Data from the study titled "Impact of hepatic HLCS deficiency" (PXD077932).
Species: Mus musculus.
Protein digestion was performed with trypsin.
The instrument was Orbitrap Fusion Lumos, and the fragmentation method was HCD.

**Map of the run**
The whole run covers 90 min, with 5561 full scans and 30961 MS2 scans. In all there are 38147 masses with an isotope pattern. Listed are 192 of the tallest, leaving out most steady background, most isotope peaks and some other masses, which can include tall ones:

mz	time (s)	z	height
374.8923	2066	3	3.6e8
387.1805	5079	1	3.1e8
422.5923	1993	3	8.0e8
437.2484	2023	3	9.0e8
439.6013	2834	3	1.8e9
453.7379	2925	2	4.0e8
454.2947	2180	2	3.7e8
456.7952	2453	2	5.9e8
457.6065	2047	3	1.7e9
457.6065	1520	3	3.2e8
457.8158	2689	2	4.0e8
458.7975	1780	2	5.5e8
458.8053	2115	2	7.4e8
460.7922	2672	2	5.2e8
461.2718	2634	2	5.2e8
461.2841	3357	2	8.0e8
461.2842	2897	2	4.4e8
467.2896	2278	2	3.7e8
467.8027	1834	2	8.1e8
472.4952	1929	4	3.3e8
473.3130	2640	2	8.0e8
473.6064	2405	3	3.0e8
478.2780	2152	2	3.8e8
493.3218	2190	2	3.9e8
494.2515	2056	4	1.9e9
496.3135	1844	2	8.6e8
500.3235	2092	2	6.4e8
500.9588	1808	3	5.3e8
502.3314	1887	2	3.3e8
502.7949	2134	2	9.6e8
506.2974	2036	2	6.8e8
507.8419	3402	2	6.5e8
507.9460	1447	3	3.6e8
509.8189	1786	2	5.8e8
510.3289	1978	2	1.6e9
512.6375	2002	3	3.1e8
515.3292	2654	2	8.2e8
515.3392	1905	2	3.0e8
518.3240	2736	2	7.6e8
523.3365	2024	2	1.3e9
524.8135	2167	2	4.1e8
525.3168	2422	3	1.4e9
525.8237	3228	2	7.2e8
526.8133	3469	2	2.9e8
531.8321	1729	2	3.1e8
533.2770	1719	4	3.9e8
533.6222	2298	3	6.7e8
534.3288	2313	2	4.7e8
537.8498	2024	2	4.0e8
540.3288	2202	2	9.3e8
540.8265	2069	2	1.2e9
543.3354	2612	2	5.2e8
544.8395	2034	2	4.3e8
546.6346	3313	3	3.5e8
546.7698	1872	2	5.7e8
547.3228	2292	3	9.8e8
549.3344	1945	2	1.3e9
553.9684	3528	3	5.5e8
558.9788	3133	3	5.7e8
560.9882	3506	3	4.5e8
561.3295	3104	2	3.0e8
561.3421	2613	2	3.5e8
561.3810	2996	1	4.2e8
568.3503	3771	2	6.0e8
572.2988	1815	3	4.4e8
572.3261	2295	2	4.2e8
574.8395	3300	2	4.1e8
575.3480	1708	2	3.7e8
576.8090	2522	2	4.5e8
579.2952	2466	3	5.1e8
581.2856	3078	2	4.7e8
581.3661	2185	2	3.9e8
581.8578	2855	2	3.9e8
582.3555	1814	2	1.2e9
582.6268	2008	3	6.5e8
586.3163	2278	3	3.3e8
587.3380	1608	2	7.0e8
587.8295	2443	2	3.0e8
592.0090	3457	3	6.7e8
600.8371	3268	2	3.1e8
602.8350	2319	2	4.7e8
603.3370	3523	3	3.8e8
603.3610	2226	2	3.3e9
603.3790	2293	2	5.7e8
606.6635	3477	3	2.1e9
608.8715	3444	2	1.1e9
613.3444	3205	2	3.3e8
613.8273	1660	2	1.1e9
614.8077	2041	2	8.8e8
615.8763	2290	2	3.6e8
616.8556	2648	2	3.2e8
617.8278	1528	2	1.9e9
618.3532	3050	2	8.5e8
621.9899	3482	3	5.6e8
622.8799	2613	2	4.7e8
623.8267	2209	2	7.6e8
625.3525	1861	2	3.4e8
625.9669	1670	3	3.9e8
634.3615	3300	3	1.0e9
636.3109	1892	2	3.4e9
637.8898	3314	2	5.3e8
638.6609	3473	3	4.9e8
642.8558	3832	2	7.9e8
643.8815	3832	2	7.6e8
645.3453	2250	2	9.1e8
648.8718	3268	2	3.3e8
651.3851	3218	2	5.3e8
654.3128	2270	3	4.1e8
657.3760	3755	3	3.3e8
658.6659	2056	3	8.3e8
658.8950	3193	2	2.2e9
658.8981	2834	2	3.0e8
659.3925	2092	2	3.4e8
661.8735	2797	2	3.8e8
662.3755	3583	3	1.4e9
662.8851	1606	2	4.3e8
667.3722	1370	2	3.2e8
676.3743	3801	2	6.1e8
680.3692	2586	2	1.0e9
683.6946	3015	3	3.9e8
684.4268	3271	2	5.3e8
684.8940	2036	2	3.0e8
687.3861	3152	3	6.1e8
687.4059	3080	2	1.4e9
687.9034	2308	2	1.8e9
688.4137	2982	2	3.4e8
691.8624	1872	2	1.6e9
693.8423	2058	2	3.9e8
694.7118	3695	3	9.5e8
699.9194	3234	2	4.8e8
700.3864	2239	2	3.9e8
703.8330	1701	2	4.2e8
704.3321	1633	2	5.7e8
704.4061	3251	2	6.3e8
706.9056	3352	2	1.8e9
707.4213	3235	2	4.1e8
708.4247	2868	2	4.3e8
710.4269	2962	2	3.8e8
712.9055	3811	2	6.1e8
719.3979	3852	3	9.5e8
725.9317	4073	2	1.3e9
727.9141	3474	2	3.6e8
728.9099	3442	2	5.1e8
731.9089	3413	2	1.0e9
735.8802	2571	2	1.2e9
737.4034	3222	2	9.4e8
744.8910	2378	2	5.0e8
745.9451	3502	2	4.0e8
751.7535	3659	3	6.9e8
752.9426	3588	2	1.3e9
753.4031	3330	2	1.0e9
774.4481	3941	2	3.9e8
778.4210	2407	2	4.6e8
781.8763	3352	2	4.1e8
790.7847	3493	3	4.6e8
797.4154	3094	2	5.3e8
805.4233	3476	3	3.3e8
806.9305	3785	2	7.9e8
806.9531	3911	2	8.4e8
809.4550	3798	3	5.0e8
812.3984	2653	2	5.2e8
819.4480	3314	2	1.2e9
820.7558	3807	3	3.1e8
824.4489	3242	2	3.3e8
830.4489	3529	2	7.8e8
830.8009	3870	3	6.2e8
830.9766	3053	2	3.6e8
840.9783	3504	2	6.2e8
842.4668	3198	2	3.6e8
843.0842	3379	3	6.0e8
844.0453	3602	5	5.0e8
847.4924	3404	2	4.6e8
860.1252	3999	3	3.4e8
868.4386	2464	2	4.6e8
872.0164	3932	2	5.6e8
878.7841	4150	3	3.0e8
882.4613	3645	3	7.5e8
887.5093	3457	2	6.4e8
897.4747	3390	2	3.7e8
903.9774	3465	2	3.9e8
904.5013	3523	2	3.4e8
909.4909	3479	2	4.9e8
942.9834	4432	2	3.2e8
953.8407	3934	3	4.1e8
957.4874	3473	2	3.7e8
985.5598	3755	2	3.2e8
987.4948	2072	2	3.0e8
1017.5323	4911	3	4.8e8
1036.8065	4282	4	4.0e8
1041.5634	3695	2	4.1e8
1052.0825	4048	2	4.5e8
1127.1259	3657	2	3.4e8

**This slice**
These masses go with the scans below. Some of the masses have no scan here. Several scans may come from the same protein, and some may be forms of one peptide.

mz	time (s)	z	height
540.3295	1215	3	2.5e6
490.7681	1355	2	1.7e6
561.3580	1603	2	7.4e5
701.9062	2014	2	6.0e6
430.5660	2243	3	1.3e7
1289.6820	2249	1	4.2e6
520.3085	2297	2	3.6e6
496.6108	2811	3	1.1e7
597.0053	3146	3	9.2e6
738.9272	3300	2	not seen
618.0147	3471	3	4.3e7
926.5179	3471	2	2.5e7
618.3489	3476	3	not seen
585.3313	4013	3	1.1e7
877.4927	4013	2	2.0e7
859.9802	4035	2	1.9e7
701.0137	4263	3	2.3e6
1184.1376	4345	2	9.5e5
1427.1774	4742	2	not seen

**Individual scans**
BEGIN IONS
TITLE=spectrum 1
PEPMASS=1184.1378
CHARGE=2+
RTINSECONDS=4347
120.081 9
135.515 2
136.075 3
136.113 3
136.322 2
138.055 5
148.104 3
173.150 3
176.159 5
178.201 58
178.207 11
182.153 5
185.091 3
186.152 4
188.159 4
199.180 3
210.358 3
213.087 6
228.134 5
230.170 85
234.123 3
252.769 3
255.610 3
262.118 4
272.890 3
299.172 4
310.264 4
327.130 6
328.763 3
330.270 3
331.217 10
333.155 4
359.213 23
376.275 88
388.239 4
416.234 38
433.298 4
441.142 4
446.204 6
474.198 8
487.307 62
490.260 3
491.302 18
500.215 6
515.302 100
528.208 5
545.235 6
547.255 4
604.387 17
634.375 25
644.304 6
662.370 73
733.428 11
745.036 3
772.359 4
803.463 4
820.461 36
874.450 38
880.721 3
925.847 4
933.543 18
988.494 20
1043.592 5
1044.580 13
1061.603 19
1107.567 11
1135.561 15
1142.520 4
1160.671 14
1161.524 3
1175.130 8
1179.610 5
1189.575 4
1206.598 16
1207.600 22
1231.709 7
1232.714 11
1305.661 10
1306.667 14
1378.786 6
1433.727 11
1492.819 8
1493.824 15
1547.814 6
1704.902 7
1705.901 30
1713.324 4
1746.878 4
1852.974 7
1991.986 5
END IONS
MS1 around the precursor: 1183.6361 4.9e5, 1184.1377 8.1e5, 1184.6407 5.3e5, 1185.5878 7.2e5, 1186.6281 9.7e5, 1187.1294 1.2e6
Ion assignments: 376.28: y1 | 491.30: y2 | 604.39: y3 | 733.43: y4 | 820.46: y5 | 933.54: y6 | 1061.60: y7 | 1160.67: y8 | 1231.71: y9 | 1378.79: y10 | 1492.82: y11 | 1704.90: y13 | 359.21: b1 | 416.23: b2 | 515.30: b3 | 662.37: b4 | 874.45: b6 | 988.49: b7 | 1135.56: b8 | 1206.60: b9 | 1305.66: b10 | 1433.73: b11 | 1043.59: y7-H2O | 1044.58: y7-NH3 | 1189.58: b9-NH3 | 331.22: a1 | 388.24: a2 | 487.31: a3 | 634.38: a4 | 1107.57: a8 | 1175.13: parent-NH3^2 | 185.09: internal-PD-CO | 213.09: internal-PD | 228.13: internal-VQ | 234.12: internal-NF-CO | 262.12: internal-NF | 299.17: internal-AVQ | 327.13: internal-PDN | 333.16: internal-NFA | 474.20: internal-FPDN | 545.24: internal-PDNFA | 644.30: internal-PDNFAV | 120.08: immonium F | 230.17: intact tag | 1207.60: b9 13C | 1232.71: y9 13C | 1306.67: b10 13C | 1493.82: y11 13C | 1705.90: y13 13C
Possible identities:
1. (tmt)-EGVFPDNFAVQISELDK(tmt) isolated at M+1 (99%)
Source protein: CD2-associated protein (Cd2ap, Q9JLQ0)

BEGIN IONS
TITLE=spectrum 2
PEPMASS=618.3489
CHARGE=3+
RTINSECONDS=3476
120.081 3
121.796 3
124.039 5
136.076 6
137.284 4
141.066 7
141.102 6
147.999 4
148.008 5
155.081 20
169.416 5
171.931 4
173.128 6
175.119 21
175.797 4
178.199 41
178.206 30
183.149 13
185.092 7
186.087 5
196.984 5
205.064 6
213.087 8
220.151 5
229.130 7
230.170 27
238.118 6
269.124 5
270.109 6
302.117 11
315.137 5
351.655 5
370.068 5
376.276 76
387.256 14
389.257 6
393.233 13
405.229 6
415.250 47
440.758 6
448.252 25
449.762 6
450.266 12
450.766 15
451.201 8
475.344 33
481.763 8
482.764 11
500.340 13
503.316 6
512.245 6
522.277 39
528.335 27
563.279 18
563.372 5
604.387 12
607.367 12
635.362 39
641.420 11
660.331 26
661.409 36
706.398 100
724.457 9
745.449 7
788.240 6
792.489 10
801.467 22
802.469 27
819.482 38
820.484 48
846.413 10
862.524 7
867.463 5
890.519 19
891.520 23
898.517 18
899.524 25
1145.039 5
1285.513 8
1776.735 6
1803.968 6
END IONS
Ion assignments: 376.28: y1 | 475.34: y2 | 604.39: y3 | 661.41: y4 | 481.76: y7^2 | 393.23: b1 | 522.28: b2 | 635.36: b3 | 706.40: b4 | 819.48: b5 | 890.52: b6 | 898.52: y7-CH4SO | 449.76: y7-CH4SO^2 | 801.47: b5-H2O | 607.37: a3 | 862.52: a6 | 302.12: internal-PGM(ox) | 136.08: immonium Y | 230.17: intact tag | 450.27: y7-CH4SO^2 13C | 802.47: b5-H2O 13C | 820.48: b5 13C | 891.52: b6 13C | 899.52: y7-CH4SO 13C
Possible identities:
1. (tmt)-YEIALAPGM(ox)GEVK(tmt) isolated at M+1 (70%)
2. (tmt)-YEIALAP(ox)GMGEVK(tmt) isolated at M+1 (25%)
Source protein: Sterol 26-hydroxylase, mitochondrial (Cyp27a1, Q9DBG1)

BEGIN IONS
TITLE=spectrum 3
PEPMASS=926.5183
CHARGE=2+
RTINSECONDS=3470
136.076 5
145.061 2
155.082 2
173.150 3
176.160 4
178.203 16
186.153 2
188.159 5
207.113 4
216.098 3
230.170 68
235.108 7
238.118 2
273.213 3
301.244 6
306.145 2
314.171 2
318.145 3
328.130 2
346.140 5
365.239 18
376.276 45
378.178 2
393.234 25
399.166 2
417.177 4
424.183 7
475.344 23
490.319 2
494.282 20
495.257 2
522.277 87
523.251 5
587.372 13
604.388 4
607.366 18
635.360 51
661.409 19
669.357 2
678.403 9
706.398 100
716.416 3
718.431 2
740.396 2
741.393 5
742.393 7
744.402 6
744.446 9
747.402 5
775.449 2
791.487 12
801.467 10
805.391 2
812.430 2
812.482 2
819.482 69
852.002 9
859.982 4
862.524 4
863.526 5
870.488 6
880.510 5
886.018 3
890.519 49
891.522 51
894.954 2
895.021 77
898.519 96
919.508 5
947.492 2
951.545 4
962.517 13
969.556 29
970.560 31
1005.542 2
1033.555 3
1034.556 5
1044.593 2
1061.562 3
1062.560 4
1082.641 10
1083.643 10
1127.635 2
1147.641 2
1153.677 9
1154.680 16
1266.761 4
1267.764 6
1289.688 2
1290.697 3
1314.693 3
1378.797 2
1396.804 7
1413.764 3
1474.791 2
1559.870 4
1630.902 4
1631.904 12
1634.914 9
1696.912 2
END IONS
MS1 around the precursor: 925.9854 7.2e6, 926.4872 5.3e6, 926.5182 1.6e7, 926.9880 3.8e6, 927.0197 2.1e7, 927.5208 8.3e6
Ion assignments: 376.28: y1 | 475.34: y2 | 604.39: y3 | 661.41: y4 | 962.52: y7 | 1033.56: y8 | 393.23: b1 | 522.28: b2 | 635.36: b3 | 706.40: b4 | 819.48: b5 | 890.52: b6 | 1044.59: b8 | 744.45: y5-CH4SO | 898.52: y7-CH4SO | 1082.64: y9-CH4SO | 1153.68: y10-CH4SO | 1266.76: y11-CH4SO | 801.47: b5-H2O | 969.56: b7-H2O | 1127.64: b9-CH4SO | 365.24: a1 | 494.28: a2 | 607.37: a3 | 678.40: a4 | 791.49: a5 | 862.52: a6 | 155.08: internal-PG | 314.17: internal-EIA | 136.08: immonium Y | 230.17: intact tag | 891.52: b6 13C | 970.56: b7-H2O 13C | 1083.64: y9-CH4SO 13C
Possible identities:
1. (tmt)-YEIALAPGM(ox)GEVK(tmt) (99%)
Source protein: Sterol 26-hydroxylase, mitochondrial (Cyp27a1, Q9DBG1)

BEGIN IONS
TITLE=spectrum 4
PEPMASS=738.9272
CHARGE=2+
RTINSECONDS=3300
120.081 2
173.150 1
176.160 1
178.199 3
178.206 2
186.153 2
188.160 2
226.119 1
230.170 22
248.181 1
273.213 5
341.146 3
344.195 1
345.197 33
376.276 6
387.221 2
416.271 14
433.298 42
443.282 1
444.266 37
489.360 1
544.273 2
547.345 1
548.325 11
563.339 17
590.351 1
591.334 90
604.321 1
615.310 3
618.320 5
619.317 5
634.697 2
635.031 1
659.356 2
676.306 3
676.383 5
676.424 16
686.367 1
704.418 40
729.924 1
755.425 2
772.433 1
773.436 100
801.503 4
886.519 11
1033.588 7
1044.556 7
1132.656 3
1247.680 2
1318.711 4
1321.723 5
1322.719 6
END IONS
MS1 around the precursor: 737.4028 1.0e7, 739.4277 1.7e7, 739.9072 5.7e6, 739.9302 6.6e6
Ion assignments: 376.28: y1 | 433.30: y2 | 548.33: y3 | 676.38: y4 | 773.44: y5 | 387.22: y5^2 | 886.52: y6 | 1033.59: y7 | 1132.66: y8 | 345.20: b1 | 444.27: b2 | 591.33: b3 | 704.42: b4 | 1044.56: b7 | 659.36: y4-NH3 | 755.43: y5-H2O | 416.27: a2 | 563.34: a3 | 676.42: a4 | 729.92: parent-H2O^2 | 226.12: internal-PQ | 341.15: internal-PQD | 120.08: immonium F | 230.17: intact tag
Possible identities:
1. (tmt)-DVFIPQDGK(tmt) (99%)
Source protein: Cysteine--tRNA ligase, cytoplasmic (Cars1, Q9ER72)

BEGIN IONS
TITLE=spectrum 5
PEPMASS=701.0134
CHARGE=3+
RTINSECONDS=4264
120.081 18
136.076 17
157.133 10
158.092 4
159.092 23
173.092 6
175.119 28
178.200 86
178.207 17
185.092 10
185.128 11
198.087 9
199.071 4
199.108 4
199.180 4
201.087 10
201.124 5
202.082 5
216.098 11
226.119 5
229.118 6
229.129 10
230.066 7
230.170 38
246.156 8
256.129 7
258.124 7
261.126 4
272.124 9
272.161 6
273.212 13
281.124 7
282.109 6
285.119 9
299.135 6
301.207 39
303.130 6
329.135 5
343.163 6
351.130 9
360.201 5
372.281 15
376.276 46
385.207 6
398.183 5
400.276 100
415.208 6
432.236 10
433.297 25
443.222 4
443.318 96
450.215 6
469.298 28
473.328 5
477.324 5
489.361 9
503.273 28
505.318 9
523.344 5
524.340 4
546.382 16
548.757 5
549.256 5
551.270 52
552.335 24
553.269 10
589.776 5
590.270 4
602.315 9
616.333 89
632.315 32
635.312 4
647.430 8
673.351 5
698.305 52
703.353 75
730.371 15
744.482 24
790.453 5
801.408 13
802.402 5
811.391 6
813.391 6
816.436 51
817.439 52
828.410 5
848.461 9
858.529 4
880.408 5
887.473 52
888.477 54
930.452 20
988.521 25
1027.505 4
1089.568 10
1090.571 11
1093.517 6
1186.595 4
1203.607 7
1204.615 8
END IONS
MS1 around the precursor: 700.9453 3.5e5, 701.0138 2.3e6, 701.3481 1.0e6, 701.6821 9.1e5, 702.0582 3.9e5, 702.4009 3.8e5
Ion assignments: 175.12: y1 | 246.16: y2 | 432.24: y3 | 503.27: y4 | 632.32: y5 | 703.35: y6 | 816.44: y7 | 887.47: y8 | 988.52: y9 | 1089.57: y10 | 1203.61: y11 | 602.32: y11^2 | 301.21: b1 | 400.28: b2 | 551.27: b3 | 698.31: b4 | 811.39: b5 | 158.09: y1-NH3 | 229.13: y2-NH3 | 415.21: y3-NH3 | 1186.60: y11-NH3 | 880.41: b6-H2O | 273.21: a1 | 372.28: a2 | 272.12: internal-AEA | 285.12: internal-SNT-H2O | 303.13: internal-SNT | 385.21: internal-AIAE | 159.09: immonium W | 230.17: intact tag | 817.44: y7 13C | 888.48: y8 13C | 1090.57: y10 13C | 1204.62: y11 13C
Possible identities:
1. (tmt)-AVC(triox)M(ox)LSNTTAIAEAWAR (90%)
Source protein: Tubulin alpha-1A chain (Tuba1a, P68369) (or a close relative)

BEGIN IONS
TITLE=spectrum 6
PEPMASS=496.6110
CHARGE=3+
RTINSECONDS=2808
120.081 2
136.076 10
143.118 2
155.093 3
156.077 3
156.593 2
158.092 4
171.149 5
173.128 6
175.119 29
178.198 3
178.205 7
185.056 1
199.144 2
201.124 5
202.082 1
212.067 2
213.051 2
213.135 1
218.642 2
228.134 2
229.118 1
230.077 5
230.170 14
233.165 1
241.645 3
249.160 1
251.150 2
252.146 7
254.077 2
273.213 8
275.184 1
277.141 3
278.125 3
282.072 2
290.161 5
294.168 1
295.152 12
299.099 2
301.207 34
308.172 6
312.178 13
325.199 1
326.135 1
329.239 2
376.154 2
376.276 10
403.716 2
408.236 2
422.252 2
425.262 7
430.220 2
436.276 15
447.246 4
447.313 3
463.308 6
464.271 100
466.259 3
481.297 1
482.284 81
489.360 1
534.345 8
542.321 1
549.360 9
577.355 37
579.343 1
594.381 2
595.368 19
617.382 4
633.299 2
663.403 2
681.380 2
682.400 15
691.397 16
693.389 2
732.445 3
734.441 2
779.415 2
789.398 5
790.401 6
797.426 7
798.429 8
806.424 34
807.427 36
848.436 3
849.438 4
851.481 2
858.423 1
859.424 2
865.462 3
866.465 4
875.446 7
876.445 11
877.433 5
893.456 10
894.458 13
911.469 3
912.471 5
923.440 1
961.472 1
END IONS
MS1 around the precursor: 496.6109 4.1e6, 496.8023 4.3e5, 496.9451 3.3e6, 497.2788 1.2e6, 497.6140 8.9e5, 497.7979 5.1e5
Ion assignments: 175.12: y1 | 312.18: y2 | 156.59: y2^2 | 425.26: y3 | 213.14: y3^2 | 482.28: y4 | 241.65: y4^2 | 595.37: y5 | 682.40: y6 | 797.43: y7 | 911.47: y8 | 301.21: b1 | 464.27: b2 | 577.36: b3 | 691.40: b4 | 806.42: b5 | 893.46: b6 | 158.09: y1-NH3 | 294.17: y2-H2O | 295.15: y2-NH3 | 408.24: y3-NH3 | 779.42: y7-H2O | 789.40: b5-NH3 | 875.45: b6-H2O | 273.21: a1 | 436.28: a2 | 549.36: a3 | 663.40: a4 | 865.46: a6 | 173.13: internal-SI-CO | 201.12: internal-SI | 202.08: internal-ND-CO | 228.13: internal-IN | 230.08: internal-ND | 251.15: internal-LH | 308.17: internal-GLH | 136.08: immonium Y | 230.17: intact tag | 807.43: b5 13C
Possible identities:
1. (tmt)-AYINDSIGLHR (99%)
Source protein: Cysteine dioxygenase type 1 (Cdo1, P60334)

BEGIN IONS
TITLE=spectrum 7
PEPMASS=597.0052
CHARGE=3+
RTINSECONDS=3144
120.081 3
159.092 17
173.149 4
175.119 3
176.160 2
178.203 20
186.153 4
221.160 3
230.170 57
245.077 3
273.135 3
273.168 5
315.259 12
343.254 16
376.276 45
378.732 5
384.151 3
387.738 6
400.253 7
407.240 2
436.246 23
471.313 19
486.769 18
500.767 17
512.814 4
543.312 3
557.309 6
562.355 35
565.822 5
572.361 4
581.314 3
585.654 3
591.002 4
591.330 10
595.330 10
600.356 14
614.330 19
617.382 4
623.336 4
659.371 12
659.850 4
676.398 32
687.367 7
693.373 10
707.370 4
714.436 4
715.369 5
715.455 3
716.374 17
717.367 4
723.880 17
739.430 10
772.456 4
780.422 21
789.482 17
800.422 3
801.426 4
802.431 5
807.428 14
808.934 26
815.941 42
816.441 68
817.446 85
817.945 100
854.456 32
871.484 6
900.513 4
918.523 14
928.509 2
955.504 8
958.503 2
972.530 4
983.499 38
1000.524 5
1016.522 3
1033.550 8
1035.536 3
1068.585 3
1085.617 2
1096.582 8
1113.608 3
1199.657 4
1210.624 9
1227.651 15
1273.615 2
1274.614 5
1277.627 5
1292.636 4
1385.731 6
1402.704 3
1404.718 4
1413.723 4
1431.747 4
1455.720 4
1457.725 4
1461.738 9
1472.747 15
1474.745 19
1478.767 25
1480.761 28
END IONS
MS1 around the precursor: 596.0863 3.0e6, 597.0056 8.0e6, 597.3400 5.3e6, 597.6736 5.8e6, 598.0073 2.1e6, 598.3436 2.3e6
Ion assignments: 376.28: y1 | 562.36: y2 | 676.40: y3 | 789.48: y4 | 918.52: y5 | 1033.55: y6 | 595.33: y7^2 | 659.85: y8^2 | 723.88: y9^2 | 343.25: b1 | 471.31: b2 | 600.36: b3 | 378.73: b4^2 | 871.48: b5 | 436.25: b5^2 | 1000.52: b6 | 500.77: b6^2 | 1113.61: b7 | 557.31: b7^2 | 1227.65: b8 | 614.33: b8^2 | 1413.72: b9 | 707.37: b9^2 | 273.17: y2-NH3^2 | 659.37: y3-NH3 | 772.46: y4-NH3 | 900.51: y5-H2O | 1016.52: y6-NH3 | 715.37: y9-NH3^2 | 739.43: b4-NH3 | 854.46: b5-NH3 | 983.50: b6-NH3 | 1096.58: b7-NH3 | 1210.62: b8-NH3 | 315.26: a1 | 572.36: a3 | 972.53: a6 | 1085.62: a7 | 1199.66: a8 | 1385.73: a9 | 591.00: parent-H2O^3 | 591.33: parent-NH3^3 | 245.08: internal-DE | 159.09: immonium W | 230.17: intact tag
Possible identities:
1. (tmt)-IQERDELNWK(tmt) (99%)
Source protein: Alpha-2-macroglobulin receptor-associated protein (Lrpap1, P55302)

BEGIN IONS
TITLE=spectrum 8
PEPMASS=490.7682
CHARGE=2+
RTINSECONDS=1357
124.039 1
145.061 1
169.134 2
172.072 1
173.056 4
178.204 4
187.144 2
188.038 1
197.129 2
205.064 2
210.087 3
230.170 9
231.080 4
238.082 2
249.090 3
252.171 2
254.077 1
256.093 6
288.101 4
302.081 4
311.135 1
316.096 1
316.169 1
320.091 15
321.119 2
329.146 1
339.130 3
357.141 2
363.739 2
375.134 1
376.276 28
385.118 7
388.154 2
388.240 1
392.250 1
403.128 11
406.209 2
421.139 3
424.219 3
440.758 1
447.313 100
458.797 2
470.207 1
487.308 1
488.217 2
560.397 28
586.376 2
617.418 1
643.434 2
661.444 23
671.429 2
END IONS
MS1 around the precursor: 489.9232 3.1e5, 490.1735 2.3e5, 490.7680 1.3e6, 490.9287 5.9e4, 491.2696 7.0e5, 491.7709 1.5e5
Ion assignments: 376.28: y1 | 447.31: y2 | 560.40: y3 | 661.44: y4 | 173.06: b2 | 320.09: b3 | 421.14: b4 | 643.43: y4-H2O | 256.09: b3-CH4SO | 302.08: b3-H2O | 357.14: b4-CH4SO | 403.13: b4-H2O | 145.06: a2 | 205.06: internal-GM(ox) | 231.08: internal-M(ox)T-H2O | 249.09: internal-M(ox)T | 230.17: intact tag
Possible identities:
1. DGM(ox)TIAK(tmt) (98%)
Source protein: Aldehyde dehydrogenase, mitochondrial (Aldh2, P47738)

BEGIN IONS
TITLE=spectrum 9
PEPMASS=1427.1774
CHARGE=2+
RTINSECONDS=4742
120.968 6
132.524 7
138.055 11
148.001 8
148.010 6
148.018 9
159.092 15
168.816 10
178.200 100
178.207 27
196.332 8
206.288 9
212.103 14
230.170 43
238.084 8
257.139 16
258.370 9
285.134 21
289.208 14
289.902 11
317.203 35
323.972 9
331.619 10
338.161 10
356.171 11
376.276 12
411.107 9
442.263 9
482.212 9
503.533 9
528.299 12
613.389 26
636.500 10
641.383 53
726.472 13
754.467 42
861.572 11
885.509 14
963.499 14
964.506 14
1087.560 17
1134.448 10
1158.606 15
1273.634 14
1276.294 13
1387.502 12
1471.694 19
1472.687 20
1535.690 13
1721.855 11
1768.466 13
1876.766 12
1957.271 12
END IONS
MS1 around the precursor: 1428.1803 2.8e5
Ion assignments: 317.20: b1 | 528.30: b3 | 641.38: b4 | 754.47: b5 | 885.51: b6 | 1087.56: b8 | 1158.61: b9 | 1273.63: b10 | 1535.69: b12 | 1471.69: b12-CH4SO | 289.21: a1 | 613.39: a4 | 726.47: a5 | 356.17: internal-AHF | 159.09: immonium W | 230.17: intact tag | 1472.69: b12-CH4SO 13C
Possible identities:
1. (tmt)-SPNIIMSDADM(ox)DWAVEQAHFALF (90%)
Source protein: Aldehyde dehydrogenase, mitochondrial (Aldh2, P47738)

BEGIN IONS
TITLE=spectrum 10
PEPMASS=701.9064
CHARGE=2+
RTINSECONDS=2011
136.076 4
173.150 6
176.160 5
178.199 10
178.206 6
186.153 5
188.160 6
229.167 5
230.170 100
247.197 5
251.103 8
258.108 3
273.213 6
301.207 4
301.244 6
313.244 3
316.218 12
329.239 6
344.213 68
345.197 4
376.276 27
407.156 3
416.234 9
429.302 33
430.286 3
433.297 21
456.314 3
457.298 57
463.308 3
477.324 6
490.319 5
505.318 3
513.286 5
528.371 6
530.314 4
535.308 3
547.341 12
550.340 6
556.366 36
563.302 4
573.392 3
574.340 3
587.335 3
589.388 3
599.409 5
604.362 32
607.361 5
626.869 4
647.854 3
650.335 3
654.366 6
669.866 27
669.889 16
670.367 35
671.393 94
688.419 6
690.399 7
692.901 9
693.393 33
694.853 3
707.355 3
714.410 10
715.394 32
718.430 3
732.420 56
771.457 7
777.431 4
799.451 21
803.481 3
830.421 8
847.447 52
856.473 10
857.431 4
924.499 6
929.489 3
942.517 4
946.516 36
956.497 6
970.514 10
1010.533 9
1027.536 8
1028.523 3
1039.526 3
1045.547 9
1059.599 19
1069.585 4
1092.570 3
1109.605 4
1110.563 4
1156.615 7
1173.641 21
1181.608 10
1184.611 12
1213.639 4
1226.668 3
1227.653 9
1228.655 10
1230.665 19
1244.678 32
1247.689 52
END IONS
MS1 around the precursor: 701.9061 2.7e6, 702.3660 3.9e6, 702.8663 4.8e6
Ion assignments: 376.28: y1 | 433.30: y2 | 547.34: y3 | 604.36: y4 | 732.42: y5 | 847.45: y6 | 946.52: y7 | 1059.60: y8 | 344.21: b1 | 457.30: b2 | 556.37: b3 | 671.39: b4 | 799.45: b5 | 856.47: b6 | 970.51: b7 | 1027.54: b8 | 530.31: y3-NH3 | 587.34: y4-NH3 | 715.39: y5-NH3 | 830.42: y6-NH3 | 929.49: y7-NH3 | 654.37: b4-NH3 | 316.22: a1 | 429.30: a2 | 528.37: a3 | 771.46: a5 | 942.52: a7 | 692.90: parent-H2O^2 | 693.39: parent-NH3^2 | 230.17: intact tag
Possible identities:
1. (tmt)-NLVDQGNGK(tmt) (99%)
Source protein: Cysteine dioxygenase type 1 (Cdo1, P60334)
Likely also present: (tmt)-ADFSGM(ox)SSK(tmt)/2 at m/z 702.37, with 416.23: b2 | 463.31: y2 | 550.34: y3 | 563.30: b3 | 650.34: b4 | 707.36: b5

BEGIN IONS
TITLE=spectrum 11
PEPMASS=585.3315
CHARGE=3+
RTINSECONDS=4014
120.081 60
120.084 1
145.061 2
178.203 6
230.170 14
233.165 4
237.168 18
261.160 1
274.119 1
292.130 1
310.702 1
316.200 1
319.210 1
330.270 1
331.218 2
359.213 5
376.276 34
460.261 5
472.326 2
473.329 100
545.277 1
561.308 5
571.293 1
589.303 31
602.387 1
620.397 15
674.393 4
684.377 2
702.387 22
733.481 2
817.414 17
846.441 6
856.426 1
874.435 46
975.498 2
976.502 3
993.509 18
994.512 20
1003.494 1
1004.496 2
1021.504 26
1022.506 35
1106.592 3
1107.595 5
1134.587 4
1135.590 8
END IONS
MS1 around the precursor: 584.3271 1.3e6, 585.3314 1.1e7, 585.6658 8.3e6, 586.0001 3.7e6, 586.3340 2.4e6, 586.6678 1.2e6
Ion assignments: 376.28: y1 | 473.33: y2 | 237.17: y2^2 | 620.40: y3 | 310.70: y3^2 | 733.48: y4 | 359.21: b1 | 460.26: b2 | 589.30: b3 | 702.39: b4 | 817.41: b5 | 874.44: b6 | 1021.50: b7 | 1134.59: b8 | 602.39: y3-H2O | 571.29: b3-H2O | 684.38: b4-H2O | 856.43: b6-H2O | 1003.49: b7-H2O | 331.22: a1 | 561.31: a3 | 674.39: a4 | 846.44: a6 | 993.51: a7 | 1106.59: a8 | 233.17: internal-FL-CO | 261.16: internal-FL | 120.08: immonium F | 230.17: intact tag | 994.51: a7 13C
Possible identities:
1. (tmt)-ETEIN(deam)GFLFPK(tmt) (99%)
Source protein: Sterol 26-hydroxylase, mitochondrial (Cyp27a1, Q9DBG1)

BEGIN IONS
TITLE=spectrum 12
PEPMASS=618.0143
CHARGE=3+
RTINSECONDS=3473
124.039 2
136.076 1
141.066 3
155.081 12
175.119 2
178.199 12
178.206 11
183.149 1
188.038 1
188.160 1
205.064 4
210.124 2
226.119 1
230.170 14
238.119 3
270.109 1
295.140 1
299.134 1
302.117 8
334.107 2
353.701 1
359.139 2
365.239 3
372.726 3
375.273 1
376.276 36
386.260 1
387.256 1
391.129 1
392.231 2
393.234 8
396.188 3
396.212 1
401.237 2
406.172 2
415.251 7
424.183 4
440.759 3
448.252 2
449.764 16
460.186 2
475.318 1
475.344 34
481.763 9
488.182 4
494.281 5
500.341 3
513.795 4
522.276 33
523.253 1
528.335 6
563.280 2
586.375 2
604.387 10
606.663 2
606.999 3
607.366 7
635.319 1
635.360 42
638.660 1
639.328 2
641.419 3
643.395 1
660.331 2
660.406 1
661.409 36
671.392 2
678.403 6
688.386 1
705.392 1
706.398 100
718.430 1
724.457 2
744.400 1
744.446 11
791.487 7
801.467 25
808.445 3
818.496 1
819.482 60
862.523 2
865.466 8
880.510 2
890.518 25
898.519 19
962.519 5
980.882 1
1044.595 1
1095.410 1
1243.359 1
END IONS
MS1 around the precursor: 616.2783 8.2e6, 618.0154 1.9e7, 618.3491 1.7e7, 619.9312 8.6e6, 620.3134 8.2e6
Same neutral mass as scan 3, at another charge and at about the same time. Recurring here: that scan's b5, b6, b8, y1, y2, y3, y4 and y7.
Ion assignments: 376.28: y1 | 475.34: y2 | 604.39: y3 | 661.41: y4 | 808.45: y5 | 865.47: y6 | 962.52: y7 | 481.76: y7^2 | 393.23: b1 | 522.28: b2 | 635.36: b3 | 706.40: b4 | 819.48: b5 | 890.52: b6 | 1044.60: b8 | 586.38: y3-H2O | 643.40: y4-H2O | 744.45: y5-CH4SO | 396.21: y5-NH3^2 | 898.52: y7-CH4SO | 449.76: y7-CH4SO^2 | 688.39: b4-H2O | 801.47: b5-H2O | 365.24: a1 | 494.28: a2 | 607.37: a3 | 678.40: a4 | 791.49: a5 | 862.52: a6 | 155.08: internal-PG | 205.06: internal-GM(ox) | 226.12: internal-APG | 302.12: internal-PGM(ox) | 334.11: internal-M(ox)GE | 359.14: internal-PGM(ox)G | 391.13: internal-GM(ox)GE | 488.18: internal-PGM(ox)GE | 136.08: immonium Y | 230.17: intact tag
Possible identities:
1. (tmt)-YEIALAPGM(ox)GEVK(tmt) (99%)
Source protein: Sterol 26-hydroxylase, mitochondrial (Cyp27a1, Q9DBG1)

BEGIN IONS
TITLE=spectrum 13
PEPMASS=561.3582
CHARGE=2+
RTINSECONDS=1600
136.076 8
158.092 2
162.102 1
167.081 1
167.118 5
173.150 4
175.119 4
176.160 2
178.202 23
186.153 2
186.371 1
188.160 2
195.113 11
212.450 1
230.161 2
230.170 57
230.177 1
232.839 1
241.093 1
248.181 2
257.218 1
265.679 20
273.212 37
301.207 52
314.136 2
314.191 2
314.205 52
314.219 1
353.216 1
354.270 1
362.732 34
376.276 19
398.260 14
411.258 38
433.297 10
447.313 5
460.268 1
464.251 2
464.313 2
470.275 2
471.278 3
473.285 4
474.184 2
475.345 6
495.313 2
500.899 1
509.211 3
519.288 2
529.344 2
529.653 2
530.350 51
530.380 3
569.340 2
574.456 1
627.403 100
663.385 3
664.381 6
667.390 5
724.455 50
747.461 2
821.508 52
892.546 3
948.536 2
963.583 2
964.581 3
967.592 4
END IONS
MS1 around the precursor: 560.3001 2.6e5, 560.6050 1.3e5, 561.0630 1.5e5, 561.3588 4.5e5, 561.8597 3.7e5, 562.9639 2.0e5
Ion assignments: 376.28: y1 | 433.30: y2 | 530.35: y3 | 627.40: y4 | 314.21: y4^2 | 724.46: y5 | 362.73: y5^2 | 821.51: y6 | 411.26: y6^2 | 301.21: b1 | 398.26: b2 | 495.31: b3 | 273.21: a1 | 167.12: internal-PP-CO | 195.11: internal-PP | 230.17: intact tag
Possible identities:
1. (tmt)-APPPPGK(tmt) (85%)

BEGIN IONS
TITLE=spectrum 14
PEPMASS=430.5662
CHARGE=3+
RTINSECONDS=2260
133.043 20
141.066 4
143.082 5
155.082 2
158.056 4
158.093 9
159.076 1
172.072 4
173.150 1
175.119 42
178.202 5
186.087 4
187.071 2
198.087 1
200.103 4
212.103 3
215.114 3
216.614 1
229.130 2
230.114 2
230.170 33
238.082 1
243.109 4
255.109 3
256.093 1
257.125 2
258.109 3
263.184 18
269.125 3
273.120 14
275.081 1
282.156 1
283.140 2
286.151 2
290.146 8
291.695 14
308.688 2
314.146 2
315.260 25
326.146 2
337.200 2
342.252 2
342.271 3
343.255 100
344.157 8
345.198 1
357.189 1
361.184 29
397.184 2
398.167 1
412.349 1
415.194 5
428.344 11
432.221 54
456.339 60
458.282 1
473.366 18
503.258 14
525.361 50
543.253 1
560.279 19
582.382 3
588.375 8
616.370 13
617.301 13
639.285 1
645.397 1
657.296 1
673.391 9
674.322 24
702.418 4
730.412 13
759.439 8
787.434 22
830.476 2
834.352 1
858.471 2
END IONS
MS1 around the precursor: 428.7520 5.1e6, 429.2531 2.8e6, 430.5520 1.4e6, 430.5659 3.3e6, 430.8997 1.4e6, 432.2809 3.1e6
Ion assignments: 175.12: y1 | 290.15: y2 | 361.18: y3 | 432.22: y4 | 216.61: y4^2 | 503.26: y5 | 560.28: y6 | 617.30: y7 | 674.32: y8 | 834.35: y9 | 343.26: b1 | 456.34: b2 | 616.37: b3 | 673.39: b4 | 730.41: b5 | 787.43: b6 | 858.47: b7 | 158.09: y1-NH3 | 273.12: y2-NH3 | 344.16: y3-NH3 | 415.19: y4-NH3 | 543.25: y6-NH3 | 657.30: y8-NH3 | 315.26: a1 | 428.34: a2 | 588.38: a3 | 645.40: a4 | 702.42: a5 | 759.44: a6 | 830.48: a7 | 143.08: internal-AA | 159.08: internal-AD-CO | 172.07: internal-GGG | 186.09: internal-GGA | 187.07: internal-AD | 200.10: internal-GAA | 243.11: internal-GGGA | 257.13: internal-GGAA | 258.11: internal-AAD | 275.08: internal-C(cam)GG | 133.04: immonium C(cam) | 230.17: intact tag
Possible identities:
1. (tmt)-LLC(cam)GGGAAADR (99%)
Source protein: Aldehyde dehydrogenase, mitochondrial (Aldh2, P47738)

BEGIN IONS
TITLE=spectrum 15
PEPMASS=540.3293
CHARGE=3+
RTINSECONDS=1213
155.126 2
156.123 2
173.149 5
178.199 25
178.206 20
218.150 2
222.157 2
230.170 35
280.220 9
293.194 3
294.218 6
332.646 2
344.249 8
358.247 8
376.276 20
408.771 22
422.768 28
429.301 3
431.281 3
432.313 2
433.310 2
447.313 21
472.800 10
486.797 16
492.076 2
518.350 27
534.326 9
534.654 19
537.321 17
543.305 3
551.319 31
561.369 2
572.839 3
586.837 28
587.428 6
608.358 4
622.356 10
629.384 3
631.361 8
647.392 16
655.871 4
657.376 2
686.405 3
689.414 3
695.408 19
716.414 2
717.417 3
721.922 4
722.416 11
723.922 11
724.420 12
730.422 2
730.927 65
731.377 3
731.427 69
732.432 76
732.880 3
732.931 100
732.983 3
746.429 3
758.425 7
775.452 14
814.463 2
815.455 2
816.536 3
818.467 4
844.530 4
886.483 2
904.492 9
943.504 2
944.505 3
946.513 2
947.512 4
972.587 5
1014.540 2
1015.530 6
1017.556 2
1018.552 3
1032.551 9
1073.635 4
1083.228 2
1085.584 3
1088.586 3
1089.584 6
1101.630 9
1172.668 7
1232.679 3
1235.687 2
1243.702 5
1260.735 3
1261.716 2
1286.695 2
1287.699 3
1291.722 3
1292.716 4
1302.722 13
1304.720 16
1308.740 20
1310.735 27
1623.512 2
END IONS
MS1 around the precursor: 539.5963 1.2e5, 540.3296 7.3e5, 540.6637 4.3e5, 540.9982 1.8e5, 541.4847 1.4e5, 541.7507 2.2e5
Ion assignments: 376.28: y1 | 447.31: y2 | 518.35: y3 | 647.39: y4 | 775.45: y5 | 904.49: y6 | 1032.55: y7 | 587.43: b1 | 294.22: b1^2 | 358.25: b2^2 | 844.53: b3 | 422.77: b3^2 | 972.59: b4 | 486.80: b4^2 | 1101.63: b5 | 551.32: b5^2 | 1172.67: b6 | 586.84: b6^2 | 1243.70: b7 | 622.36: b7^2 | 429.30: y2-H2O | 629.38: y4-H2O | 758.43: y5-NH3 | 886.48: y6-H2O | 1014.54: y7-H2O | 1015.53: y7-NH3 | 816.54: a3 | 1073.64: a5 | 534.33: parent-H2O^3 | 534.65: parent-NH3^3 | 230.17: intact tag
Possible identities:
1. (tmt)-K(tmt)QEQEAAK(tmt) (99%)
Source protein: Cysteine--tRNA ligase, cytoplasmic (Cars1, Q9ER72)

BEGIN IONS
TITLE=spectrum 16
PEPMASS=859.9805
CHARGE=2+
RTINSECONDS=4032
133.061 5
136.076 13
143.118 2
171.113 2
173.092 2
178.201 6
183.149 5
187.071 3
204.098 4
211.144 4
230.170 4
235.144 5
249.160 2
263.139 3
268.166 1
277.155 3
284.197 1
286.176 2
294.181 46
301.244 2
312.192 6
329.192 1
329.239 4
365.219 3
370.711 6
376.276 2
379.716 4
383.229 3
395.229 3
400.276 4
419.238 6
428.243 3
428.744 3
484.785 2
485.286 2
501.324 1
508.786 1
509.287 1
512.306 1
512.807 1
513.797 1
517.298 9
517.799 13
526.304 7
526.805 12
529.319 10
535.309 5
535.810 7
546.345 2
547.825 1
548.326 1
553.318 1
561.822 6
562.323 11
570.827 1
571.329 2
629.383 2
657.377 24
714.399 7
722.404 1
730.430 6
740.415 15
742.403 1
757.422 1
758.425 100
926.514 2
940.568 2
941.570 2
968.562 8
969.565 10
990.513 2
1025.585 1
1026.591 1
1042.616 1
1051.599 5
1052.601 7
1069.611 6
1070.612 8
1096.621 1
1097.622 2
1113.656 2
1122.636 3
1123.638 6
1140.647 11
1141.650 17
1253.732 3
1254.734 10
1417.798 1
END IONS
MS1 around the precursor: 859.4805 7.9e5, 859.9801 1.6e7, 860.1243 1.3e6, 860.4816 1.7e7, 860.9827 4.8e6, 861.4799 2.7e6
Ion assignments: 133.06: y1 | 204.10: y2 | 329.24: b1 | 400.28: b2 | 529.32: b3 | 657.38: b4 | 758.43: b5 | 968.56: b7 | 1069.61: b8 | 1140.65: b9 | 1253.73: b10 | 187.07: y2-NH3 | 740.42: b5-H2O | 1051.60: b8-H2O | 1122.64: b9-H2O | 301.24: a1 | 501.32: a3 | 629.38: a4 | 730.43: a5 | 940.57: a7 | 143.12: internal-VA-CO | 171.11: internal-VA | 173.09: internal-TA | 183.15: internal-PL-CO | 211.14: internal-PL | 235.14: internal-YV-CO | 249.16: internal-LY-CO | 263.14: internal-YV | 268.17: internal-LTA-H2O | 277.16: internal-LY | 286.18: internal-LTA | 294.18: internal-TPL-H2O | 312.19: internal-TPL | 383.23: internal-PLTA | 136.08: immonium Y | 230.17: intact tag | 941.57: a7 13C
Possible identities:
1. (tmt)-VAEQTPLTALYVAN (99%)
Source protein: Aldehyde dehydrogenase, mitochondrial (Aldh2, P47738)

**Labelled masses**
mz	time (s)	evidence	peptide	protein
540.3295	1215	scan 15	(tmt)-K(tmt)QEQEAAK(tmt)	Cars1
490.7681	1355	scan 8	DGM(ox)TIAK(tmt)	Aldh2
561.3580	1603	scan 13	(tmt)-APPPPGK(tmt)	-
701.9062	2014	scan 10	(tmt)-NLVDQGNGK(tmt)	Cdo1
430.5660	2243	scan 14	(tmt)-LLC(cam)GGGAAADR	Aldh2
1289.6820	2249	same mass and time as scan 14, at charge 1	(tmt)-LLC(cam)GGGAAADR	Aldh2
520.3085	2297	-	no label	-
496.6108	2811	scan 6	(tmt)-AYINDSIGLHR	Cdo1
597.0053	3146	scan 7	(tmt)-IQERDELNWK(tmt)	Lrpap1
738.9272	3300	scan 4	(tmt)-DVFIPQDGK(tmt)	Cars1
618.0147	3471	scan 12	(tmt)-YEIALAPGM(ox)GEVK(tmt)	Cyp27a1
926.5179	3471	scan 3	(tmt)-YEIALAPGM(ox)GEVK(tmt)	Cyp27a1
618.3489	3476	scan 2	(tmt)-YEIALAPGM(ox)GEVK(tmt) isolated at M+1 (site uncertain)	Cyp27a1
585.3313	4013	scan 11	(tmt)-ETEIN(deam)GFLFPK(tmt)	Cyp27a1
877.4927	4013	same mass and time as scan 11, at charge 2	(tmt)-ETEIN(deam)GFLFPK(tmt)	Cyp27a1
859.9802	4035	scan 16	(tmt)-VAEQTPLTALYVAN	Aldh2
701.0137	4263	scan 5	(tmt)-AVC(triox)M(ox)LSNTTAIAEAWAR	Tuba1a (or a close relative)
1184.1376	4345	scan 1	(tmt)-EGVFPDNFAVQISELDK(tmt) isolated at M+1	Cd2ap
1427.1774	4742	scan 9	(tmt)-SPNIIMSDADM(ox)DWAVEQAHFALF	Aldh2

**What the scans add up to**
- Scans 2, 3, 11 and 12: 2 peptides of Sterol 26-hydroxylase, mitochondrial (Cyp27a1, Q9DBG1). These scans cover residues 413-423 and 500-512 of its 533 residues.
- Scans 4 and 15: 2 peptides of Cysteine--tRNA ligase, cytoplasmic (Cars1, Q9ER72). These scans cover residues 123-131 and 755-762 of its 831 residues.
- Scans 6 and 10: 2 peptides of Cysteine dioxygenase type 1 (Cdo1, P60334). These scans cover residues 61-69 and 131-141 of its 200 residues.
- Scans 8, 9, 14 and 16: 4 peptides of Aldehyde dehydrogenase, mitochondrial (Aldh2, P47738). These scans cover residues 212-225, 292-314, 386-396 and 410-416 of its 519 residues.